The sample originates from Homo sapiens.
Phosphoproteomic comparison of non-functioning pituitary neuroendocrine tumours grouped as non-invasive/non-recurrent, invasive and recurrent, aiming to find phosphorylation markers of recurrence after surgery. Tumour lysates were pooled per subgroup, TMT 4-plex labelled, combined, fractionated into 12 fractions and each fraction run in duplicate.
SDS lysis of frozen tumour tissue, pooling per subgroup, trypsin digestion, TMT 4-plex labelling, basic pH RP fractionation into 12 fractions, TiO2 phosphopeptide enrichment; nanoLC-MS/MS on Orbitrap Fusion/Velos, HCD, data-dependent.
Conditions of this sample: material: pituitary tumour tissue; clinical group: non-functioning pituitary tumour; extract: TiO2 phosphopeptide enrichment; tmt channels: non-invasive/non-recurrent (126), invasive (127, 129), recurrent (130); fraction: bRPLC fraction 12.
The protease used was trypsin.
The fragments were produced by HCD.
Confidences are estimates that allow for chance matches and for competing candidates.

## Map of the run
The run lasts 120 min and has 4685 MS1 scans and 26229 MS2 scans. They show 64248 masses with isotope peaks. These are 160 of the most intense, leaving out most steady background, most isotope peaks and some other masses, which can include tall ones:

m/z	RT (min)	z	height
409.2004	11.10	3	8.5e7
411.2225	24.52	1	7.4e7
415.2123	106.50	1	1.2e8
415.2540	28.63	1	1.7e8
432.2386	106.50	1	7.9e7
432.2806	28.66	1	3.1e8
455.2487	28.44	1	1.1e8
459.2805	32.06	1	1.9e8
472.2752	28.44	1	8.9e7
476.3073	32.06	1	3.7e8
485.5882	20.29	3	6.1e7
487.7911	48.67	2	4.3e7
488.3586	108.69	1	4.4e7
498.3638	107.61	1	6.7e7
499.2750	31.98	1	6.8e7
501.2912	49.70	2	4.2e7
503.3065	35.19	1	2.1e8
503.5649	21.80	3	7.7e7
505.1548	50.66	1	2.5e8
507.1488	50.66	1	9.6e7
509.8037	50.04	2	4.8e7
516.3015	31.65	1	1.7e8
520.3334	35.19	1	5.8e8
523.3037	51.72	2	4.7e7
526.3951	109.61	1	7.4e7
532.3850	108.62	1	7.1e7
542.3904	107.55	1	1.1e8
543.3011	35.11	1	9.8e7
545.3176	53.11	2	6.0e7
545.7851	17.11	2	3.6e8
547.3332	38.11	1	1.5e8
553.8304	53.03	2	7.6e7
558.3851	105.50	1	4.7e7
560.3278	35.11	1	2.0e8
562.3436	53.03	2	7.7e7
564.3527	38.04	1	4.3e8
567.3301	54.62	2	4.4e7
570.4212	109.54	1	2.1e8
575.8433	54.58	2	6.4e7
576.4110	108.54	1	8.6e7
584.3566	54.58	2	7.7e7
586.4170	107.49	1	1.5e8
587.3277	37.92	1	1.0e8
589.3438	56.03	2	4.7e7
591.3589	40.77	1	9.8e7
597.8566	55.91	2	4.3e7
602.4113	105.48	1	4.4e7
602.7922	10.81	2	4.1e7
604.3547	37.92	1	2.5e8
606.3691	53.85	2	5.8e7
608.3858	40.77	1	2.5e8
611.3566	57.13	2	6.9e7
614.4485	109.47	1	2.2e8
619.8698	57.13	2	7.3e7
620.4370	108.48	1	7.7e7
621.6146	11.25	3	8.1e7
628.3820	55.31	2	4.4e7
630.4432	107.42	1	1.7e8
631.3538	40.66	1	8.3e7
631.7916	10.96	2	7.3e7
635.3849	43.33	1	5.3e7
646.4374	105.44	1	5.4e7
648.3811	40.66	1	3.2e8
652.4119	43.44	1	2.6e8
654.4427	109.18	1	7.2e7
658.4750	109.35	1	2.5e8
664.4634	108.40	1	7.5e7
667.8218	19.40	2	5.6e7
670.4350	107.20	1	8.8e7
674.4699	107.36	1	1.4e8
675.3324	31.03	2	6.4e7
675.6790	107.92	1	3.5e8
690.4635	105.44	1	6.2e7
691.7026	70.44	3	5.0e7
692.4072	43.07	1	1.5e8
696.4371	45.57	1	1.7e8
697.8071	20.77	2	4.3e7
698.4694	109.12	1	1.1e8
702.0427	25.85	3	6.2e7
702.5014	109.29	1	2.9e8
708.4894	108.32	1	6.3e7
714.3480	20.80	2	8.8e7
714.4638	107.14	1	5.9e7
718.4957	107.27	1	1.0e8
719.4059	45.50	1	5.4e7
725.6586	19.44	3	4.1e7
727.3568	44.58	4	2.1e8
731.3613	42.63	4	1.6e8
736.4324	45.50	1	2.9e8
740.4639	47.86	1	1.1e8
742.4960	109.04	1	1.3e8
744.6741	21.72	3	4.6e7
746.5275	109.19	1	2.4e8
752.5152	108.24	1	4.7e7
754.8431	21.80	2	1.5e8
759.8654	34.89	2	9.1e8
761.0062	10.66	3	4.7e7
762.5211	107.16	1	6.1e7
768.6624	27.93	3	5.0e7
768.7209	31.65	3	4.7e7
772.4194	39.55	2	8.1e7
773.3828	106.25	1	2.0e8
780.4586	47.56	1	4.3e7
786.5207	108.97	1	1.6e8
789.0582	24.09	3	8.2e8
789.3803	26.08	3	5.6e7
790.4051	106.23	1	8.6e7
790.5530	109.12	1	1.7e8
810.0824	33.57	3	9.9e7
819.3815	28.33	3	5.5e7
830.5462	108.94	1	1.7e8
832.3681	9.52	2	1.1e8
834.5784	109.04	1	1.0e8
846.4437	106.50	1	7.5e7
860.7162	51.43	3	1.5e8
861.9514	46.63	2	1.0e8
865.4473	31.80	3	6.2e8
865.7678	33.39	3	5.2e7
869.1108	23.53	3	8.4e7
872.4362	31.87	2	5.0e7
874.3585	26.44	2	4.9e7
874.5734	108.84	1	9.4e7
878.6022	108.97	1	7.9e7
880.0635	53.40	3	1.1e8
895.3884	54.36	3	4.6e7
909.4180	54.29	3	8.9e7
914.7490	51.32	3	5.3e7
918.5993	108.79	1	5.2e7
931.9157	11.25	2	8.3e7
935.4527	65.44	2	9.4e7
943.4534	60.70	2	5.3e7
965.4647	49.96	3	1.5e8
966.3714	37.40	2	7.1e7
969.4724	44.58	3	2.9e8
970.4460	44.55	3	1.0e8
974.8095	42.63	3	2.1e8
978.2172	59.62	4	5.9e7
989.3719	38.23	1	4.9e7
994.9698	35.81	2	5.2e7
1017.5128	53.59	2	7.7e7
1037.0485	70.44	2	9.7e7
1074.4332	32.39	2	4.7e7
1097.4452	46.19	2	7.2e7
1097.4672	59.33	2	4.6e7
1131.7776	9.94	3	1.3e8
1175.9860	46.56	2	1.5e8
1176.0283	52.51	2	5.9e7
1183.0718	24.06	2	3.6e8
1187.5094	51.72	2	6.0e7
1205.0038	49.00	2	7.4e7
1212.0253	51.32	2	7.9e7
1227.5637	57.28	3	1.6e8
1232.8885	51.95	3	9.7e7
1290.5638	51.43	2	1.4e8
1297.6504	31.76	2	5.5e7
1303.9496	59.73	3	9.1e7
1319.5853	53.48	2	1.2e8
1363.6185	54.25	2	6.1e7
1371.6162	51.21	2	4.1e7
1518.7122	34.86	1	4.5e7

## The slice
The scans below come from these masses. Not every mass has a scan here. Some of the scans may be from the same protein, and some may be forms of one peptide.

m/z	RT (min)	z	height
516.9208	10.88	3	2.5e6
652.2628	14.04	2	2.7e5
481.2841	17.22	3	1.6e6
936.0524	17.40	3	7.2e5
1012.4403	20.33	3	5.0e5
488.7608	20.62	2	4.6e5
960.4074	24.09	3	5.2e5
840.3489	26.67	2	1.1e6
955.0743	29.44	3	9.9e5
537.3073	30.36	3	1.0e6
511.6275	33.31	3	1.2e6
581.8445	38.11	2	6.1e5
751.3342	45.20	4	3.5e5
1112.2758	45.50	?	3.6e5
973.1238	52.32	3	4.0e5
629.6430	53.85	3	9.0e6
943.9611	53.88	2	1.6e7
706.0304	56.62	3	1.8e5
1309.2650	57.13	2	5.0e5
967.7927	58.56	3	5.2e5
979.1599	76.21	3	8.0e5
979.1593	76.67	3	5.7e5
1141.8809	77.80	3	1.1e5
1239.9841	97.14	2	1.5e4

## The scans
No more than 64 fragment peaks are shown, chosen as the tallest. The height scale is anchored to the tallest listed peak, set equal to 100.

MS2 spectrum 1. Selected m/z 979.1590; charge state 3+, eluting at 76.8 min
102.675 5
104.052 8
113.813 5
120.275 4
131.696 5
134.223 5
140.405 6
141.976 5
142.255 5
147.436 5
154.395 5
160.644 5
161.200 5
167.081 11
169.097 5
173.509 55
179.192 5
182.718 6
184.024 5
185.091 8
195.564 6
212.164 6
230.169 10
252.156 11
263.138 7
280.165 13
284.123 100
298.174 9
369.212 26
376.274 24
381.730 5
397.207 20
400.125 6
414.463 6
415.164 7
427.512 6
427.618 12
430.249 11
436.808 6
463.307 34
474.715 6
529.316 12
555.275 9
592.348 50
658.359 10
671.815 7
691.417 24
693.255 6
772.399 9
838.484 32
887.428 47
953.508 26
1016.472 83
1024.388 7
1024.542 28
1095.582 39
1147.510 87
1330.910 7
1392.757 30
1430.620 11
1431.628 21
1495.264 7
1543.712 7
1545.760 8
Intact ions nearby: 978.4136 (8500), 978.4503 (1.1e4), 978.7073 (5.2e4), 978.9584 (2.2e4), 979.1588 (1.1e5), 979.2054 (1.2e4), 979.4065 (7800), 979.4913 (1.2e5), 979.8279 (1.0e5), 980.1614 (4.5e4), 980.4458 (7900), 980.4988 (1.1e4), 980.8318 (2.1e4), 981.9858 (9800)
Shortlist:
#1 (tmt)-AEVENDEMPADLPSLAADFVESK(tmt) (confidence 0.99)
Source protein: Albumin (ALB, P02768)
Peak labels:
104.052 → imm M
167.081 → PS-H2O internal
169.097 → PA internal
185.091 → PS internal
230.169 → whole tag
280.165 → LPS-H2O internal
284.123 → PAD internal
298.174 → LPS internal
369.212 → PSLA internal
376.274 → y1
397.207 → PADL internal
415.164 → MPAD internal
430.249 → b2
463.307 → y2
529.316 → b3
555.275 → PSLAAD internal
592.348 → y3
658.359 → b4
691.417 → y4
772.399 → b5
838.484 → y5
887.428 → b6
953.508 → y6
1016.472 → b7
1024.542 → y7
1095.582 → y8
1147.510 → b8
1392.757 → y11
1430.620 → b11
1543.712 → b12

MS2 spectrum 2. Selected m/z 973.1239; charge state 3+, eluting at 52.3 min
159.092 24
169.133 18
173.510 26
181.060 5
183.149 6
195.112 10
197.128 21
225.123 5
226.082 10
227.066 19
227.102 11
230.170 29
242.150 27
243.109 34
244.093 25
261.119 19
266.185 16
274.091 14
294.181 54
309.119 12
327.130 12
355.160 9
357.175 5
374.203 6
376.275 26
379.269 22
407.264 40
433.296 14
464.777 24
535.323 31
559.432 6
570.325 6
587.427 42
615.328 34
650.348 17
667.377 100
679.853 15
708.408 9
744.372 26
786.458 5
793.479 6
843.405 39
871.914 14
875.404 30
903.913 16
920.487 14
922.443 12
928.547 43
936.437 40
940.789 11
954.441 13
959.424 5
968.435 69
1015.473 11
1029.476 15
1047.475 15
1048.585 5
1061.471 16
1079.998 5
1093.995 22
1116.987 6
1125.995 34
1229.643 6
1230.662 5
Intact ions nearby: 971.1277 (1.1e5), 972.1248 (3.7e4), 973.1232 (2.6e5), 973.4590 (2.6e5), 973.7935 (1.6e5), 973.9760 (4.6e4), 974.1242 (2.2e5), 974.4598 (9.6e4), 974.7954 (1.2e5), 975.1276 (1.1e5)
Shortlist:
#1 (tmt)-K(tmt)PEDWDEEM(ox)DGEWEPPVIQN (confidence 0.99)
Source protein: Calreticulin (CALR, P27797)
Peak labels:
159.092 → imm W
169.133 → PV-CO internal
195.112 → PP internal
197.128 → PV internal
227.102 → PE internal
230.170 → whole tag
242.150 → IQ internal
243.109 → y2-H2O
244.093 → y2-NH3
261.119 → y2
294.181 → PPV internal
357.175 → y3-NH3
374.203 → y3
407.264 → b3^2
464.777 → b4^2
535.323 → PPVIQ internal
559.432 → a1
570.325 → y5
587.427 → b1
615.328 → b6^2
650.348 → y6-NH3
667.377 → y6
679.853 → b7^2
744.372 → b8^2
875.404 → b10^2
903.913 → b11^2
928.547 → b4
959.424 → b12-H2O^2
968.435 → b12^2
1061.471 → b13^2
1116.987 → b14-H2O^2
1125.995 → b14^2
1229.643 → b6

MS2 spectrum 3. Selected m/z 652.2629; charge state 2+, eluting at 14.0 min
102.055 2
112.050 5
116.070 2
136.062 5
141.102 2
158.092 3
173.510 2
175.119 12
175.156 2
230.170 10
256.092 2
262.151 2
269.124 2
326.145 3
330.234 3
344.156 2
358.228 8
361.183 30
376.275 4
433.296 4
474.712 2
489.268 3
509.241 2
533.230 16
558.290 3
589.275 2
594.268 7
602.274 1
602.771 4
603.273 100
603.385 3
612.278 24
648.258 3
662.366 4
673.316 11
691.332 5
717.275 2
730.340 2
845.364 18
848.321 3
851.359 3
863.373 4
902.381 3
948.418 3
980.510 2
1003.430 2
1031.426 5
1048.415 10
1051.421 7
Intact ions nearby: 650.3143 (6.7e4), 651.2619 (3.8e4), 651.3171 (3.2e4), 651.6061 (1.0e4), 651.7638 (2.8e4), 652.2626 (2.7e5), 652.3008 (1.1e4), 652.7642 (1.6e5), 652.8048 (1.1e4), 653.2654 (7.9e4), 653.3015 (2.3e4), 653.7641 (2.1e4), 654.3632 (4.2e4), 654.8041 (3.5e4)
Shortlist:
#1 (tmt)-QMS(ph)DGDGER (confidence 0.99)
Source protein: Junctional cadherin 5-associated protein (JCAD, Q9P266)
Peak labels:
102.055 → imm E
158.092 → y1-NH3
175.119 → y1
230.170 → whole tag
330.234 → a1
344.156 → y3-NH3
358.228 → b1
361.183 → y3
489.268 → b2
533.230 → y5
558.290 → b3-H3PO4
603.273 → precursor-H3PO4^2
648.258 → y6
673.316 → b4-H3PO4
717.275 → y7-H3PO4
730.340 → b5-H3PO4
845.364 → b6-H3PO4
848.321 → y8-H3PO4
902.381 → b7-H3PO4
1031.426 → b8-H3PO4

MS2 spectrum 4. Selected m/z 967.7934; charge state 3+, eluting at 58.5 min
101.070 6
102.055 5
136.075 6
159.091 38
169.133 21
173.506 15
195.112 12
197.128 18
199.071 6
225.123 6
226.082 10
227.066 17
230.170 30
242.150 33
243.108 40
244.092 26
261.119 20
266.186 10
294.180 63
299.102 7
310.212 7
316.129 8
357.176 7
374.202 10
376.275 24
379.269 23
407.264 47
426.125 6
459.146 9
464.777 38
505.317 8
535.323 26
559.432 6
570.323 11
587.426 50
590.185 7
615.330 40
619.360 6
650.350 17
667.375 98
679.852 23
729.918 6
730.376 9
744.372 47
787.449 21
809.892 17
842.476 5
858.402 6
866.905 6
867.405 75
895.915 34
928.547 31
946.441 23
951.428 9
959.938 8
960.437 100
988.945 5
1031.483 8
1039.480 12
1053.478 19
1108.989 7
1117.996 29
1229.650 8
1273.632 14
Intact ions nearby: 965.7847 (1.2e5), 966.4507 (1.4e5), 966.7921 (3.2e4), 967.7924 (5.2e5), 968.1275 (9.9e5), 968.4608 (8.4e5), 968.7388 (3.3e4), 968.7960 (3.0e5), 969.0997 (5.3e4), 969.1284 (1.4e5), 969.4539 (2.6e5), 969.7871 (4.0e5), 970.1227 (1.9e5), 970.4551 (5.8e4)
Against scan 2, this peptide measures about 15.99 Da lighter. Shared peaks include that scan's b6, b6^2, b7^2, b8^2, y2, y3, y5 and y6. Moved by the same mass, divided by the ion's charge: that scan's b10^2 to 867.405, b11^2 to 895.915, b12^2 to 960.437, b13^2 to 1053.478, b14^2 to 1117.996.
Shortlist:
#1 (tmt)-K(tmt)PEDWDEEMDGEWEPPVIQN (confidence 0.99)
Source protein: Calreticulin (CALR, P27797)
Peak labels:
101.070 → imm Q
102.055 → imm E
159.091 → imm W
169.133 → PV-CO internal
195.112 → PP internal
197.128 → PV internal
230.170 → whole tag
242.150 → IQ internal
243.108 → y2-H2O
244.092 → y2-NH3
261.119 → y2
294.180 → PPV internal
310.212 → PVI internal
316.129 → EW internal
357.176 → y3-NH3
374.202 → y3
407.264 → b3^2
464.777 → b4^2
535.323 → PPVIQ internal
559.432 → a1
570.323 → y5
587.426 → b1
615.330 → b6^2
650.350 → y6-NH3
667.375 → y6
679.852 → b7^2
744.372 → b8^2
809.892 → b9^2
858.402 → b10-H2O^2
867.405 → b10^2
895.915 → b11^2
928.547 → b4
951.428 → b12-H2O^2
960.437 → b12^2
1053.478 → b13^2
1108.989 → b14-H2O^2
1117.996 → b14^2
1229.650 → b6

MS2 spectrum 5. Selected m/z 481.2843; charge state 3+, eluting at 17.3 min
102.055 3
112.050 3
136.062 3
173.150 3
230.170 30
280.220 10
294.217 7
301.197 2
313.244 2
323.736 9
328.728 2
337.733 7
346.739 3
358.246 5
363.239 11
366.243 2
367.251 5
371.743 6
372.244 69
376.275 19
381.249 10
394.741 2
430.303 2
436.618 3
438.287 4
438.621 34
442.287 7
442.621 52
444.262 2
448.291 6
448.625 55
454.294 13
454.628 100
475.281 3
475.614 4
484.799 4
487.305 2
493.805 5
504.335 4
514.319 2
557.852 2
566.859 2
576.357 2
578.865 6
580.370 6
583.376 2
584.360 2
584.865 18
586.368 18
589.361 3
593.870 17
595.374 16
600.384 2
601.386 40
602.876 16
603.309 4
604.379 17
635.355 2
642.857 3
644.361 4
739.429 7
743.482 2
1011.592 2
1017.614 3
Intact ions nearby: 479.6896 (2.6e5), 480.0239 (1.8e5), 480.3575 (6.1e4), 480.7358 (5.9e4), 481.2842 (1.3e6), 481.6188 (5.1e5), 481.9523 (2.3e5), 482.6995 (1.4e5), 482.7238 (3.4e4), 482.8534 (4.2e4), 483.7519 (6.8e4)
Shortlist:
#1 (tmt)-K(tmt)SS(ph)AGPK(tmt) (confidence 0.80)
#2 (tmt)-K(tmt)S(ph)SAGPK(tmt) (confidence 0.10)
Localization is not certain.
Source protein: Apoptosis inhibitor 5 (API5, Q9BZZ5)
Peak labels, assuming the first:
230.170 → whole tag
294.217 → b1^2
301.197 → y4^2
328.728 → b2-H2O^2
337.733 → b2^2
372.244 → b3-H3PO4^2
376.275 → y1
448.625 → precursor-H3PO4^3
475.281 → precursor-H2O^3
475.614 → precursor-H2O^3 13C
484.799 → b6-H3PO4^2
583.376 → y4-H2O
584.360 → y4-NH3
601.386 → y4
743.482 → b3-H3PO4

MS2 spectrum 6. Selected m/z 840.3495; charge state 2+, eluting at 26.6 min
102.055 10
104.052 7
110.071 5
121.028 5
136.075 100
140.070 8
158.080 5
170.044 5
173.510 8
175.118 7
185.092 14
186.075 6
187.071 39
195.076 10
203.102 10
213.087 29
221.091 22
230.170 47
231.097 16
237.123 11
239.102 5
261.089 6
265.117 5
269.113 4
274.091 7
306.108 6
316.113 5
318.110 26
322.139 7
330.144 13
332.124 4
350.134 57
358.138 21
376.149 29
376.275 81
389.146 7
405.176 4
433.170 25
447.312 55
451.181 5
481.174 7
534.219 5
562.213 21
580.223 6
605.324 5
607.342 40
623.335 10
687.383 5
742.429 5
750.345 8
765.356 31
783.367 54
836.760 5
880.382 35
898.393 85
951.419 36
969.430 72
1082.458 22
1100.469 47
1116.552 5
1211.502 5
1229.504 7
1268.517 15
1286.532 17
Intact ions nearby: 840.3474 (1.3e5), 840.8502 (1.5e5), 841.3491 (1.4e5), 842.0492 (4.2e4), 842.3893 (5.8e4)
Shortlist:
#1 ETYGEM(ox)ADC(cam)C(cam)AK(tmt) (confidence 0.99)
Source protein: Albumin (ALB, P02768)
Peak labels:
102.055 → a1
104.052 → imm M
136.075 → imm Y
187.071 → GE internal
203.102 → a2
213.087 → b2-H2O
221.091 → YG internal
230.170 → whole tag
231.097 → b2
237.123 → TY-CO internal
265.117 → TY internal
322.139 → TYG internal
332.124 → YGE-H2O internal
350.134 → YGE internal
376.149 → b3-H2O
376.275 → y1
433.170 → b4-H2O
447.312 → y2
451.181 → b4
562.213 → b5-H2O
580.223 → b5
607.342 → y3
750.345 → y4-NH3
1082.458 → y7-H2O
1100.469 → y7
1211.502 → y8-H2O
1229.504 → y8
1268.517 → y9-H2O
1286.532 → y9

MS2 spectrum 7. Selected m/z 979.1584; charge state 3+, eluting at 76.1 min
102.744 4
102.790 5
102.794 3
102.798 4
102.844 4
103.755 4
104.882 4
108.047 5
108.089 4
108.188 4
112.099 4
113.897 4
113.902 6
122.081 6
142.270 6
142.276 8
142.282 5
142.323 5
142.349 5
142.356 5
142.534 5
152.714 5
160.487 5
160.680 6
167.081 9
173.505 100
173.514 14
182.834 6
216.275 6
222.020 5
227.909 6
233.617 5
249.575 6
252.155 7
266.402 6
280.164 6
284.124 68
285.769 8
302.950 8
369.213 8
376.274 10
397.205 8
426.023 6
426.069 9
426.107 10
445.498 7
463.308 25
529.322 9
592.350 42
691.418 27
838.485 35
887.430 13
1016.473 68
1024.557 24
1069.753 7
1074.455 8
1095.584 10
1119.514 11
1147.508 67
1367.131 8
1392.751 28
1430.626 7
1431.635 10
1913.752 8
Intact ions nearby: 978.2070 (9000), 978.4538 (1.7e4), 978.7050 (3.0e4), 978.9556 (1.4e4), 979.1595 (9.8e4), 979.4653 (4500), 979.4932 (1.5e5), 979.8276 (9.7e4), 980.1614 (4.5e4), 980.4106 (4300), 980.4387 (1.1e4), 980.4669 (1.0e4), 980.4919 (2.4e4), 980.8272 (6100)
Same precursor as scan 1. The peaks in common include scan 1's y1, y2, y3, y4, y5, y7, y8 and y11.
Shortlist:
#1 (tmt)-AEVENDEMPADLPSLAADFVESK(tmt) (confidence 0.99)
Source protein: Albumin (ALB, P02768)
Peak labels:
284.124 → PAD internal
369.213 → PSLA internal
376.274 → y1
397.205 → PADL internal
463.308 → y2
529.322 → b3
592.350 → y3
691.418 → y4
838.485 → y5
887.430 → b6
1016.473 → b7
1024.557 → y7
1095.584 → y8
1119.514 → a8
1147.508 → b8
1392.751 → y11
1430.626 → b11
1431.635 → b11 13C

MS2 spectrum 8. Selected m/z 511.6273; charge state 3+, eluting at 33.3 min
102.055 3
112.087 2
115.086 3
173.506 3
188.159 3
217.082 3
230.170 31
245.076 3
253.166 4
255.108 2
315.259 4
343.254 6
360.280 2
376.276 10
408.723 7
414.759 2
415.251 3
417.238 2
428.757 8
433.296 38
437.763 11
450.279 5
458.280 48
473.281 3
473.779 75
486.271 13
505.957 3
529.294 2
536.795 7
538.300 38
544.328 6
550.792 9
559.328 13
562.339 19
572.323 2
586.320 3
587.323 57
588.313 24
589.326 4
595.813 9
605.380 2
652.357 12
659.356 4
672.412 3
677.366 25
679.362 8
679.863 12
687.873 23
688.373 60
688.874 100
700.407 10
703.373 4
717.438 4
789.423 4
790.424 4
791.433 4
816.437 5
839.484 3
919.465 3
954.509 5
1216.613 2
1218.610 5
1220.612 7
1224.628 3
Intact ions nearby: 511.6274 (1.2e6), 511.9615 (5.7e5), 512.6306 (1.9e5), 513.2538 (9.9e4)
Shortlist:
#1 (tmt)-LDELRDEGK(tmt) (confidence 0.99)
Source protein: Albumin (ALB, P02768)
Peak labels:
102.055 → imm E
112.087 → imm R-NH3
217.082 → DE-CO internal
230.170 → whole tag
245.076 → DE internal
315.259 → a1
343.254 → b1
376.276 → y1
408.723 → y5-NH3^2
417.238 → y5^2
428.757 → b5^2
433.296 → y2
458.280 → b2
473.779 → y6^2
486.271 → b6^2
529.294 → y7-H2O^2
538.300 → y7^2
544.328 → y3-H2O
550.792 → b7^2
559.328 → a3
562.339 → y3
587.323 → b3
595.813 → y8^2
659.356 → y4-H2O
672.412 → a4
677.366 → y4
700.407 → b4
816.437 → y5-NH3
839.484 → b5-NH3
954.509 → b6-NH3

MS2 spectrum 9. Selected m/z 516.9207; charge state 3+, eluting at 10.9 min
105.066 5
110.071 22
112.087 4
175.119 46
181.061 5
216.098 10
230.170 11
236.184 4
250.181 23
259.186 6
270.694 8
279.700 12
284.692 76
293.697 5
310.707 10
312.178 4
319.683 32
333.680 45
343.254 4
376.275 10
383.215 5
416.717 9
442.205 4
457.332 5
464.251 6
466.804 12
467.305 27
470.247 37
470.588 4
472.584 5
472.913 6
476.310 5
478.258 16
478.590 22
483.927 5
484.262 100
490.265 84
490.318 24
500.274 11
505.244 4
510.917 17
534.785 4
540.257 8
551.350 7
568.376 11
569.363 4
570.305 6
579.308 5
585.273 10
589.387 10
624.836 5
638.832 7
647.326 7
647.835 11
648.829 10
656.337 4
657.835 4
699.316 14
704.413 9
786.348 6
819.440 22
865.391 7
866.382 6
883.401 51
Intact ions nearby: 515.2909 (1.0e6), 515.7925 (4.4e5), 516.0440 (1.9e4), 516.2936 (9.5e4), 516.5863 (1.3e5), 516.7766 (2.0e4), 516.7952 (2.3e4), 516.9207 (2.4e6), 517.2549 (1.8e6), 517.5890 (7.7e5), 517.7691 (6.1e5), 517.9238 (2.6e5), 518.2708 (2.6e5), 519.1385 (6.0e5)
Shortlist:
#1 (tmt)-LRS(ph)PSNDSAHR (confidence 0.99)
Source protein: Zinc finger CCCH domain-containing protein 13 (ZC3H13, Q5T200)
Peak labels:
110.071 → imm H
112.087 → imm R-NH3
175.119 → y1
230.170 → whole tag
250.181 → b2^2
284.692 → b3-H3PO4^2
312.178 → y2
333.680 → b3^2
343.254 → b1
383.215 → y3
416.717 → b5-H2O^2
442.205 → y8^2
470.247 → y4
484.262 → precursor-H3PO4^3
510.917 → precursor-H2O^3
534.785 → b8-H3PO4^2
540.257 → b7^2
568.376 → b3-H3PO4
570.305 → b9-H3PO4^2
585.273 → y5
638.832 → b10-H3PO4^2
699.316 → y6
786.348 → y7
865.391 → y8-H2O
866.382 → y8-NH3
883.401 → y8

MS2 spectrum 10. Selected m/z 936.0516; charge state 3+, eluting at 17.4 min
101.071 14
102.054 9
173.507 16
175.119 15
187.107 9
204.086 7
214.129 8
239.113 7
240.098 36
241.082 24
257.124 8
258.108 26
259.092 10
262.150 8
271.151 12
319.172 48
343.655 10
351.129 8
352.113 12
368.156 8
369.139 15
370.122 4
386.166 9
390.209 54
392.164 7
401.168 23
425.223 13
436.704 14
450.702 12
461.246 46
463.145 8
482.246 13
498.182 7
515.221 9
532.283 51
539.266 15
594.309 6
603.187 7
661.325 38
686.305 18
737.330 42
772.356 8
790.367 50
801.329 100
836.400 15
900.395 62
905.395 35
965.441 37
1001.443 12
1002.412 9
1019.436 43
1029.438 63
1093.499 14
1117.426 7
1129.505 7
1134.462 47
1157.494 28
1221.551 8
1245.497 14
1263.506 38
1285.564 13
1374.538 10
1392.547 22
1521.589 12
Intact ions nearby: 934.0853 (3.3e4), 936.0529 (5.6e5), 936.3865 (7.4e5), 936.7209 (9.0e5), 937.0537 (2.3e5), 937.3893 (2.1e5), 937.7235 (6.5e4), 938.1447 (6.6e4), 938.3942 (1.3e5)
Shortlist:
#1 RGGPGGGM(ox)DVEQQEEEDNDEEAAAGSR (confidence 0.99)
Source protein: BLOC-1-related complex subunit 6 (BORCS6, Q96GS4)
Peak labels:
101.071 → imm Q
102.054 → imm E
175.119 → y1
214.129 → b2
240.098 → EQ-H2O internal
241.082 → EE-H2O internal
257.124 → QQ internal
258.108 → EQ internal
259.092 → EE internal
262.150 → y2
271.151 → b3
319.172 → y3
343.655 → b8^2
368.156 → EQQ-H2O internal
386.166 → EQQ internal
390.209 → y4
392.164 → b9-H2O^2
401.168 → b9^2
425.223 → b5
450.702 → b10^2
461.246 → y5
482.246 → b6
515.221 → b11^2
532.283 → y6
539.266 → b7
661.325 → y7
686.305 → b8
737.330 → b9-CH4SO
772.356 → y8-H2O
790.367 → y8
801.329 → b9
836.400 → b10-CH4SO
900.395 → b10
905.395 → y9
965.441 → b11-CH4SO
1001.443 → a11
1002.412 → y10-NH3
1019.436 → y10
1029.438 → b11
1093.499 → b12-CH4SO
1117.426 → y11-NH3
1129.505 → a12
1134.462 → y11
1157.494 → b12
1221.551 → b13-CH4SO
1245.497 → y12-H2O
1263.506 → y12
1285.564 → b13
1374.538 → y13-H2O
1392.547 → y13
1521.589 → y14

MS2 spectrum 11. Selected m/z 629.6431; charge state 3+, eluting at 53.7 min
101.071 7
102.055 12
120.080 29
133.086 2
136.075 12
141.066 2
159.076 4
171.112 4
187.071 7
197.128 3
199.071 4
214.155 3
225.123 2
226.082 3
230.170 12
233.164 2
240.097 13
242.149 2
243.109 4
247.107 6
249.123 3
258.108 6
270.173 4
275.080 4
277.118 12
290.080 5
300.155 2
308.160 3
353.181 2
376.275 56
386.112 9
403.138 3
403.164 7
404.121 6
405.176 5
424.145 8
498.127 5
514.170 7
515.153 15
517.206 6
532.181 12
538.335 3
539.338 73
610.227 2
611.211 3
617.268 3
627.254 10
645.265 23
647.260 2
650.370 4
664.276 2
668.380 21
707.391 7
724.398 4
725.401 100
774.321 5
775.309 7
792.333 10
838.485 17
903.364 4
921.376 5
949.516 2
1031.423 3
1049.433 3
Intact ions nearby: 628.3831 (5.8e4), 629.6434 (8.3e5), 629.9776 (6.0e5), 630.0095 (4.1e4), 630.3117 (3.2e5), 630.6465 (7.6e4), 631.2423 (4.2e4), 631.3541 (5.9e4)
Shortlist:
#1 QNC(cam)ELFEQLGEYK(tmt) (confidence 0.99)
Source protein: Albumin (ALB, P02768)
Peak labels:
101.071 → a1
102.055 → imm E
120.080 → imm F
136.075 → imm Y
159.076 → GE-CO internal
171.112 → LG internal
187.071 → GE internal
214.155 → QL-CO internal
226.082 → b2-NH3
230.170 → whole tag
240.097 → EQ-H2O internal
242.149 → QL internal
243.109 → b2
249.123 → FE-CO internal
258.108 → EQ internal
270.173 → y2^2
275.080 → NC(cam) internal
277.118 → FE internal
290.080 → C(cam)E internal
300.155 → LGE internal
376.275 → y1
386.112 → b3-NH3
403.138 → b3
403.164 → C(cam)EL internal
404.121 → NC(cam)E internal
405.176 → FEQ internal
514.170 → b4-H2O
515.153 → b4-NH3
517.206 → NC(cam)EL internal
532.181 → b4
539.338 → y2
617.268 → a5
627.254 → b5-H2O
645.265 → b5
650.370 → y3-H2O
668.380 → y3
707.391 → y4-H2O
725.401 → y4
774.321 → b6-H2O
775.309 → b6-NH3
792.333 → b6
838.485 → y5
903.364 → b7-H2O
921.376 → b7
949.516 → y6-NH3
1031.423 → b8-H2O
1049.433 → b8

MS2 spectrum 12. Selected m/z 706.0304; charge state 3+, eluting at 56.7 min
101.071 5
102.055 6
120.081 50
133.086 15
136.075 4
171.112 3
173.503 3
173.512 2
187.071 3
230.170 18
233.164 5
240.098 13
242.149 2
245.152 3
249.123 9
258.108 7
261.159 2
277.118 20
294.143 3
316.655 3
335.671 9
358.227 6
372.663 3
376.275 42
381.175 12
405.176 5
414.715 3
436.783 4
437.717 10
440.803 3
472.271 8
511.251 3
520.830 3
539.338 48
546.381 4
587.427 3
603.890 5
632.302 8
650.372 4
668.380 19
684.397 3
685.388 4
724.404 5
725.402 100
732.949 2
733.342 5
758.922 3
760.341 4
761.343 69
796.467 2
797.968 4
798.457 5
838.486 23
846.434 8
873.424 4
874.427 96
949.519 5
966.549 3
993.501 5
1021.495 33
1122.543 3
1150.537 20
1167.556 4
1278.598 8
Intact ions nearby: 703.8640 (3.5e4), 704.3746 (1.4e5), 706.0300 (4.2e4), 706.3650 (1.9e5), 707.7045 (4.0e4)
Relative to scan 11, this peptide measures about 229.16 Da heavier. Recurring here: that scan's y1, y2, y3, y4 and y5. Moved by the same mass: that scan's b2 to 472.271, b3 to 632.302, b4 to 761.343, b5 to 874.427, b6 to 1021.495.
Shortlist:
#1 (tmt)-QNC(cam)ELFEQLGEYK(tmt) (confidence 0.99)
Source protein: Albumin (ALB, P02768)
Peak labels:
101.071 → imm Q
102.055 → imm E
120.081 → imm F
136.075 → imm Y
171.112 → LG internal
187.071 → GE internal
230.170 → whole tag
233.164 → LF-CO internal
240.098 → EQ-H2O internal
242.149 → QL internal
249.123 → FE-CO internal
258.108 → EQ internal
261.159 → LF internal
277.118 → FE internal
358.227 → b1
376.275 → y1
405.176 → FEQ internal
472.271 → b2
539.338 → y2
632.302 → b3
650.372 → y3-H2O
668.380 → y3
725.402 → y4
761.343 → b4
838.486 → y5
846.434 → a5
874.427 → b5
949.519 → y6-NH3
966.549 → y6
993.501 → a6
1021.495 → b6
1122.543 → a7
1150.537 → b7
1278.598 → b8

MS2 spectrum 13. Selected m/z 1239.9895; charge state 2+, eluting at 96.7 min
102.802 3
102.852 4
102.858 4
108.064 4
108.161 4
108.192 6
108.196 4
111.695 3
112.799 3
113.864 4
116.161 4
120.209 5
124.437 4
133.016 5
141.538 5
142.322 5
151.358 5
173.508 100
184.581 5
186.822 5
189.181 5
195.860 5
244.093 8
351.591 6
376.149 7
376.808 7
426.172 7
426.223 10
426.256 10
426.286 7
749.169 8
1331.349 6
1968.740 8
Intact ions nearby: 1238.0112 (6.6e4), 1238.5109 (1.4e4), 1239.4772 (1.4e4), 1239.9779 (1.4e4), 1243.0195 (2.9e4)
Shortlist: no peptide assigned

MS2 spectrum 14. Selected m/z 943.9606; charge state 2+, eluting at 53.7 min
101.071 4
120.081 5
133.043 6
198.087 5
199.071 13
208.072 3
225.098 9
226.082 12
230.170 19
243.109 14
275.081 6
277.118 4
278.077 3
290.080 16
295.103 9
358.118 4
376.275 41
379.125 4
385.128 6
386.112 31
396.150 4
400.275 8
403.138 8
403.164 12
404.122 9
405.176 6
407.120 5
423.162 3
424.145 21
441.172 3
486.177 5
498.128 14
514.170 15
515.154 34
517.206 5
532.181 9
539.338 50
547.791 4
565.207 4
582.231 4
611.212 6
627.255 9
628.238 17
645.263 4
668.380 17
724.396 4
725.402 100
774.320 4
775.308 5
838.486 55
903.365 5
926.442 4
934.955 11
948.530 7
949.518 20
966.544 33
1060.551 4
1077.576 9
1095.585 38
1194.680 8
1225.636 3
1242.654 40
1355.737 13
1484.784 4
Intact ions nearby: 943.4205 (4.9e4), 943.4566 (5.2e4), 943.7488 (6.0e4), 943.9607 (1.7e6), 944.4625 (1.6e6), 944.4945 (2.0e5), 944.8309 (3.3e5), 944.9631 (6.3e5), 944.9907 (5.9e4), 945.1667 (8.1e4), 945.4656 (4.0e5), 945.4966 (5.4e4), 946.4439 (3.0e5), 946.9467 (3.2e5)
The same neutral mass as scan 11, at another charge and at about the same time. Shared peaks include that scan's b3, b4, b5, y1, y2, y3, y4 and y5.
Shortlist:
#1 QNC(cam)ELFEQLGEYK(tmt) (confidence 0.99)
Source protein: Albumin (ALB, P02768)
Peak labels:
101.071 → a1
120.081 → imm F
133.043 → imm C(cam)
225.098 → b2-H2O
226.082 → b2-NH3
230.170 → whole tag
243.109 → b2
275.081 → NC(cam) internal
277.118 → FE internal
290.080 → C(cam)E internal
376.275 → y1
385.128 → b3-H2O
386.112 → b3-NH3
403.138 → b3
403.164 → C(cam)EL internal
404.122 → NC(cam)E internal
405.176 → FEQ internal
514.170 → b4-H2O
515.154 → b4-NH3
517.206 → NC(cam)EL internal
532.181 → b4
539.338 → y2
627.255 → b5-H2O
628.238 → b5-NH3
645.263 → b5
668.380 → y3
725.402 → y4
774.320 → b6-H2O
775.308 → b6-NH3
838.486 → y5
903.365 → b7-H2O
934.955 → precursor-H2O^2
948.530 → y6-H2O
949.518 → y6-NH3
966.544 → y6
1077.576 → y7-H2O
1095.585 → y7
1225.636 → y8-NH3
1242.654 → y8
1355.737 → y9
1484.784 → y10

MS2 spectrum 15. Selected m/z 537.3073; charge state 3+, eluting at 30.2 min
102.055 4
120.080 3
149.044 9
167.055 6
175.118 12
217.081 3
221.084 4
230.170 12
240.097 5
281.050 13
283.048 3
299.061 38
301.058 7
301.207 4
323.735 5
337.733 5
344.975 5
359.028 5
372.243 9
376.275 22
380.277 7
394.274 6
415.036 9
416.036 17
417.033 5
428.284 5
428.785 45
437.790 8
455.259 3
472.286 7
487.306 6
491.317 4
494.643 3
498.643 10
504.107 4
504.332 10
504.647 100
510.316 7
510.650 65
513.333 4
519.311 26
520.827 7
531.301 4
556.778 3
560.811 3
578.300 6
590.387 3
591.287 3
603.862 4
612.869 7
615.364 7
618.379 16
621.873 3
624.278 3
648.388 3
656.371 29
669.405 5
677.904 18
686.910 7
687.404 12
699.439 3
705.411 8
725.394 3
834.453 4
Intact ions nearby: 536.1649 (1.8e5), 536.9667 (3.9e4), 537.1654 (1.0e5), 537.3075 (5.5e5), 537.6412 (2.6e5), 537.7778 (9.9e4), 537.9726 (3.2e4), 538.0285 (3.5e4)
Shortlist:
#1 (tmt)-SK(tmt)LS(ph)PSPSLR (confidence 0.99)
Source protein: Zinc finger CCCH domain-containing protein 13 (ZC3H13, Q5T200)
Peak labels:
175.118 → y1
230.170 → whole tag
337.733 → b2^2
394.274 → b3^2
428.785 → b4-H3PO4^2
455.259 → y4-NH3
472.286 → y4
504.647 → precursor-H3PO4^3
520.827 → b6-H3PO4^2
531.301 → precursor-H2O^3
560.811 → b6-H2O^2
612.869 → b8-H3PO4^2
656.371 → y6
669.405 → b9-H3PO4^2
725.394 → y7-H3PO4

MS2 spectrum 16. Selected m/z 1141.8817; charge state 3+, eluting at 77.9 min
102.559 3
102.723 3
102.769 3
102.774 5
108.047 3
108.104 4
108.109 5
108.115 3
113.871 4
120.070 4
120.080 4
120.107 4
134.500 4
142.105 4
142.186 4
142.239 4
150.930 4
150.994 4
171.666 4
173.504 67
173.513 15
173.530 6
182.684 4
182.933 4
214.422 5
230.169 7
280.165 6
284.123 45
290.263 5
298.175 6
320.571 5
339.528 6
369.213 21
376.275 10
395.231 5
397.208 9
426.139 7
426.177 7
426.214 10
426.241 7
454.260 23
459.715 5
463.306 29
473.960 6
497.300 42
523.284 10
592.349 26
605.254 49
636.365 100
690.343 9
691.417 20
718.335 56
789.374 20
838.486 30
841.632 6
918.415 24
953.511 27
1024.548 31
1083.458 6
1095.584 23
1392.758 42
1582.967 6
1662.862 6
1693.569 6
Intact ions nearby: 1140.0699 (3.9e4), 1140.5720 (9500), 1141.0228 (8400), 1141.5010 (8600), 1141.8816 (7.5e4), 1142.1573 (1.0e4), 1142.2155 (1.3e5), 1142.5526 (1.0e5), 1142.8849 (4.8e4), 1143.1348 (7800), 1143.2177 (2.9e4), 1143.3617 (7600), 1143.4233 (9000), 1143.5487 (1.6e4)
Compared with scan 1, this peptide measures about 488.17 Da heavier. Shared peaks include that scan's y2, y3, y4, y5, y6, y7, y8 and y11. Moved by the same mass: scan 1's b2 to 918.415 (b6 here).
Shortlist:
#1 (tmt)-SHC(triox)IAEVENDEMPADLPSLAADFVESK(tmt) (confidence 0.90)
Source protein: Albumin (ALB, P02768)
Peak labels:
120.080 → imm F
230.169 → whole tag
280.165 → LPS-H2O internal
284.123 → PAD internal
298.175 → LPS internal
369.213 → PSLA internal
376.275 → y1
397.208 → PADL internal
454.260 → b2
459.715 → b6^2
463.306 → y2
592.349 → y3
605.254 → b3
690.343 → a4
691.417 → y4
718.335 → b4
789.374 → b5
838.486 → y5
918.415 → b6
953.511 → y6
1024.548 → y7
1095.584 → y8
1392.758 → y11

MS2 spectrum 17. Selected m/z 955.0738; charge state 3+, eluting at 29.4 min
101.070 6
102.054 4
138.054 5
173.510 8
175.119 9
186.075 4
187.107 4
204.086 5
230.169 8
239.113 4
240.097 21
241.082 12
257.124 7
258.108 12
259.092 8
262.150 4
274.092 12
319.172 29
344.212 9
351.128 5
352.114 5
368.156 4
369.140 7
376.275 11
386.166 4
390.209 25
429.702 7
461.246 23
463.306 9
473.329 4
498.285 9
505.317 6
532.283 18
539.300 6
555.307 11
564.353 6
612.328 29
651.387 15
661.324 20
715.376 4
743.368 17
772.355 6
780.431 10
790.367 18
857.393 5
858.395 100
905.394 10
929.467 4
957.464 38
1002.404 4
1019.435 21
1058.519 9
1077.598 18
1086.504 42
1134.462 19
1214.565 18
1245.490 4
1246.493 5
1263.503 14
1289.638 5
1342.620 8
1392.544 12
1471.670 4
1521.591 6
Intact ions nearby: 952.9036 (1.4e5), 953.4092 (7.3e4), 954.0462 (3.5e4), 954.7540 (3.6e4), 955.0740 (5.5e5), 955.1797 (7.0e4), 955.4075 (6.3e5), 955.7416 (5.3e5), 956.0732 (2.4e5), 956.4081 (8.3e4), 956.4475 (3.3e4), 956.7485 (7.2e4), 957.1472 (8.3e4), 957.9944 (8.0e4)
Compared with scan 10, this peptide measures about 57.07 Da heavier. Shared peaks include that scan's y7, y8, y9, y10, y11, y12, y13 and y14. Moved by the same mass: scan 10's b8 to 743.368 (b7 here), b9 to 858.395 (b8 here), b10 to 957.464 (b9 here), b11 to 1086.504 (b10 here), b12 to 1214.565 (b11 here).
Shortlist:
#1 (tmt)-GGPGGGMDVEQQEEEDNDEEAAAGSR (confidence 0.99)
Source protein: BLOC-1-related complex subunit 6 (BORCS6, Q96GS4)
Peak labels:
101.070 → imm Q
102.054 → imm E
175.119 → y1
230.169 → whole tag
240.097 → EQ-H2O internal
241.082 → EE-H2O internal
257.124 → QQ internal
258.108 → EQ internal
259.092 → EE internal
262.150 → y2
319.172 → y3
344.212 → b2
368.156 → EQQ-H2O internal
386.166 → EQQ internal
390.209 → y4
461.246 → y5
498.285 → b4
532.283 → y6
555.307 → b5
612.328 → b6
661.324 → y7
715.376 → a7
743.368 → b7
772.355 → y8-H2O
790.367 → y8
858.395 → b8
905.394 → y9
929.467 → a9
957.464 → b9
1002.404 → y10-NH3
1019.435 → y10
1086.504 → b10
1134.462 → y11
1214.565 → b11
1245.490 → y12-H2O
1246.493 → y12-H2O 13C
1263.503 → y12
1342.620 → b12
1392.544 → y13
1471.670 → b13
1521.591 → y14

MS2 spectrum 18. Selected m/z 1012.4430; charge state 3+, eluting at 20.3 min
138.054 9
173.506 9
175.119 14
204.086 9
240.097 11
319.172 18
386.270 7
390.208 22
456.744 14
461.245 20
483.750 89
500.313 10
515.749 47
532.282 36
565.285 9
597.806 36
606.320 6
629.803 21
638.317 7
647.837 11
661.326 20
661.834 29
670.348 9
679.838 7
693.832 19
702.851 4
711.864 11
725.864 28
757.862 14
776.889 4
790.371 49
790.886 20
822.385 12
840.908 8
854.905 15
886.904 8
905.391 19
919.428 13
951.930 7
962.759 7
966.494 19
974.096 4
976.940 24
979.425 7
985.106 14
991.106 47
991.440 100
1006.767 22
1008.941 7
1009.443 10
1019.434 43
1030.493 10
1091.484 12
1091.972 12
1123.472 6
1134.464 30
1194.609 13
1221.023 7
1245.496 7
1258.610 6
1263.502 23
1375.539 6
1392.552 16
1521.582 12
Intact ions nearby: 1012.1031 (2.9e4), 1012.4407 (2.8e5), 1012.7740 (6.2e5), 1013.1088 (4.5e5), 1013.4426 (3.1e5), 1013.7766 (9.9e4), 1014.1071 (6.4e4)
Relative to scan 10, the neutral mass is about 229.17 Da heavier. Recurring here: scan 10's y7, y8, y9, y10, y11, y12, y13 and y14. Shifted by that mass, divided by the ion's charge: scan 10's b3 to 500.313, b9 to 1030.493, b9^2 to 515.749, b10^2 to 565.285, b11 to 1258.610.
Shortlist:
#1 (tmt)-RGGPGGGM(ox)DVEQQEEEDNDEEAAAGSR (confidence 0.99)
Source protein: BLOC-1-related complex subunit 6 (BORCS6, Q96GS4)
Peak labels:
175.119 → y1
319.172 → y3
386.270 → b1
390.208 → y4
461.245 → y5
500.313 → b3
515.749 → b9^2
532.282 → y6
565.285 → b10^2
629.803 → b11^2
661.326 → y7
693.832 → b12^2
757.862 → b13^2
790.371 → y8
822.385 → b14^2
886.904 → b15^2
905.391 → y9
966.494 → b9-CH4SO
991.106 → precursor-CH4SO^3
991.440 → precursor-CH4SO^3 13C
1006.767 → precursor-NH3^3
1008.941 → b17^2
1009.443 → b17^2 13C
1019.434 → y10
1030.493 → b9
1123.472 → b19^2
1134.464 → y11
1194.609 → b11-CH4SO
1245.496 → y12-H2O
1258.610 → b11
1263.502 → y12
1392.552 → y13
1521.582 → y14

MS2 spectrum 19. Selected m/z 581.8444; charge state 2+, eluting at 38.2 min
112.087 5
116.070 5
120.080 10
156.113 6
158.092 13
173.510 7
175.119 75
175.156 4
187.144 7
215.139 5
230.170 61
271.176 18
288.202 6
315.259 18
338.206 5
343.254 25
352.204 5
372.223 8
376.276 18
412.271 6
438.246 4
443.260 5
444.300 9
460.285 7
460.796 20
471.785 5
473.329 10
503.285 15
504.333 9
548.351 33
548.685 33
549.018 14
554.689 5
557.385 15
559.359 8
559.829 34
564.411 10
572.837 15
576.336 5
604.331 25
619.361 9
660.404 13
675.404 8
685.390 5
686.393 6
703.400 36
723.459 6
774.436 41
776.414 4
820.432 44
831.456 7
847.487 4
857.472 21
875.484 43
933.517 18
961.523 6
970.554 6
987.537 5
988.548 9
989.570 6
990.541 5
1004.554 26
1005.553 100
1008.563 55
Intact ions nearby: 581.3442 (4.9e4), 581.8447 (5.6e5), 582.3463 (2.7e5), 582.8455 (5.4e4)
Shortlist:
#1 (tmt)-LC(cam)TVATLR (confidence 0.99)
Source protein: Albumin (ALB, P02768)
Peak labels:
112.087 → imm R-NH3
158.092 → y1-NH3
175.119 → y1
187.144 → TL-CO internal
215.139 → TL internal
230.170 → whole tag
271.176 → y2-NH3
288.202 → y2
315.259 → a1
343.254 → b1
372.223 → y3-NH3
443.260 → y4-NH3
460.285 → y4
503.285 → b2
559.359 → y5
572.837 → precursor-H2O^2
576.336 → a3
604.331 → b3
660.404 → y6
675.404 → a4
685.390 → b4-H2O
703.400 → b4
774.436 → b5
820.432 → y7
847.487 → a6
857.472 → b6-H2O
875.484 → b6
970.554 → b7-H2O

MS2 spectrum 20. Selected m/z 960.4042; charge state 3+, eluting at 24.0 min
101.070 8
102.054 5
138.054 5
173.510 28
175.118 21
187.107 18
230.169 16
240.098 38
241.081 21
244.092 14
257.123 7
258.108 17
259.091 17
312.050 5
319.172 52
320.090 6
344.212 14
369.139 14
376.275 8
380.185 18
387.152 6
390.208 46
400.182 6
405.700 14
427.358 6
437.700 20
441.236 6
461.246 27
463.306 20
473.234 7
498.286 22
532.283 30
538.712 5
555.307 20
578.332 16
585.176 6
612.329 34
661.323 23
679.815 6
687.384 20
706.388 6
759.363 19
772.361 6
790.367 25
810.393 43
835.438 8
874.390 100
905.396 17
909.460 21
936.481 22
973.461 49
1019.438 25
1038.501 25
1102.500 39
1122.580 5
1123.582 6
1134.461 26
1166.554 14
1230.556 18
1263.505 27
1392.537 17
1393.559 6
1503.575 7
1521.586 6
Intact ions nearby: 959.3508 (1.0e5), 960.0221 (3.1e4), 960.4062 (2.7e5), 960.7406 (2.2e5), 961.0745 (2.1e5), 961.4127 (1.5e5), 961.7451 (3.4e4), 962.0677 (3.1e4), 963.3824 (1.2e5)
Relative to scan 17, the neutral mass is about 15.99 Da heavier. Shared peaks include that scan's y7, y8, y9, y10, y11, y12, y13 and y14. Moved by the same mass: that scan's b7 to 759.363, b8 to 874.390, b9 to 973.461, b10 to 1102.500, b11 to 1230.556.
Shortlist:
#1 (tmt)-GGPGGGM(ox)DVEQQEEEDNDEEAAAGSR (confidence 0.99)
Source protein: BLOC-1-related complex subunit 6 (BORCS6, Q96GS4)
Peak labels:
101.070 → imm Q
102.054 → imm E
175.118 → y1
230.169 → whole tag
240.098 → EQ-H2O internal
241.081 → EE-H2O internal
257.123 → QQ internal
258.108 → EQ internal
259.091 → EE internal
319.172 → y3
320.090 → GM(ox)D internal
344.212 → b2
369.139 → QEE-H2O internal
387.152 → QEE internal
390.208 → y4
461.246 → y5
498.286 → b4
532.283 → y6
555.307 → b5
612.329 → b6
661.323 → y7
759.363 → b7
772.361 → y8-H2O
790.367 → y8
810.393 → b8-CH4SO
874.390 → b8
905.396 → y9
909.460 → b9-CH4SO
973.461 → b9
1019.438 → y10
1038.501 → b10-CH4SO
1102.500 → b10
1134.461 → y11
1166.554 → b11-CH4SO
1230.556 → b11
1263.505 → y12
1392.537 → y13
1503.575 → y14-H2O
1521.586 → y14

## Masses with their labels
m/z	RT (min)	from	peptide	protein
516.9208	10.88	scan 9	(tmt)-LRS(ph)PSNDSAHR	ZC3H13
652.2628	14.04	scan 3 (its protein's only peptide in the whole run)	(tmt)-QMS(ph)DGDGER	JCAD (rests on one peptide)
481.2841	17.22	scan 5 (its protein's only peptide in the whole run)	(tmt)-K(tmt)SS(ph)AGPK(tmt) (site uncertain)	API5 (rests on one peptide)
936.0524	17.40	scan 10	RGGPGGGM(ox)DVEQQEEEDNDEEAAAGSR	BORCS6
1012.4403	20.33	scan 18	(tmt)-RGGPGGGM(ox)DVEQQEEEDNDEEAAAGSR	BORCS6
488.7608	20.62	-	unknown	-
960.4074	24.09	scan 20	(tmt)-GGPGGGM(ox)DVEQQEEEDNDEEAAAGSR	BORCS6
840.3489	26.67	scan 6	ETYGEM(ox)ADC(cam)C(cam)AK(tmt)	ALB
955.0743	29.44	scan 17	(tmt)-GGPGGGMDVEQQEEEDNDEEAAAGSR	BORCS6
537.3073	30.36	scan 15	(tmt)-SK(tmt)LS(ph)PSPSLR	ZC3H13
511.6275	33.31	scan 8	(tmt)-LDELRDEGK(tmt)	ALB
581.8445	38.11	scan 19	(tmt)-LC(cam)TVATLR	ALB
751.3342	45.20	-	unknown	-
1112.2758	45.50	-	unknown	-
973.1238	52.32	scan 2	(tmt)-K(tmt)PEDWDEEM(ox)DGEWEPPVIQN	CALR
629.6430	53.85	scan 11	QNC(cam)ELFEQLGEYK(tmt)	ALB
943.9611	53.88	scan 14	QNC(cam)ELFEQLGEYK(tmt)	ALB
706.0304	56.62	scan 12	(tmt)-QNC(cam)ELFEQLGEYK(tmt)	ALB
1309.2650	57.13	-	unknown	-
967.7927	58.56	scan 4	(tmt)-K(tmt)PEDWDEEMDGEWEPPVIQN	CALR
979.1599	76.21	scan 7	(tmt)-AEVENDEMPADLPSLAADFVESK(tmt)	ALB
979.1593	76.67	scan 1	(tmt)-AEVENDEMPADLPSLAADFVESK(tmt)	ALB
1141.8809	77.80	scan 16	(tmt)-SHC(triox)IAEVENDEMPADLPSLAADFVESK(tmt)	ALB
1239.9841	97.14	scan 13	unknown	-

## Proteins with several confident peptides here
- Scans 1, 6, 7, 8, 11, 12, 14, 16 and 19: 6 peptides of Albumin (ALB, P02768). These scans cover residues 98-117, 206-214, 311-337 and 414-426 of its 609 residues.
- Scans 9 and 15: 2 peptides of Zinc finger CCCH domain-containing protein 13 (ZC3H13, Q5T200). These scans cover residues 204-213 and 1206-1216 of its 1668 residues.
- Scans 10, 17, 18 and 20: 2 peptides of BLOC-1-related complex subunit 6 (BORCS6, Q96GS4). These scans cover residues 128-154 of its 357 residues.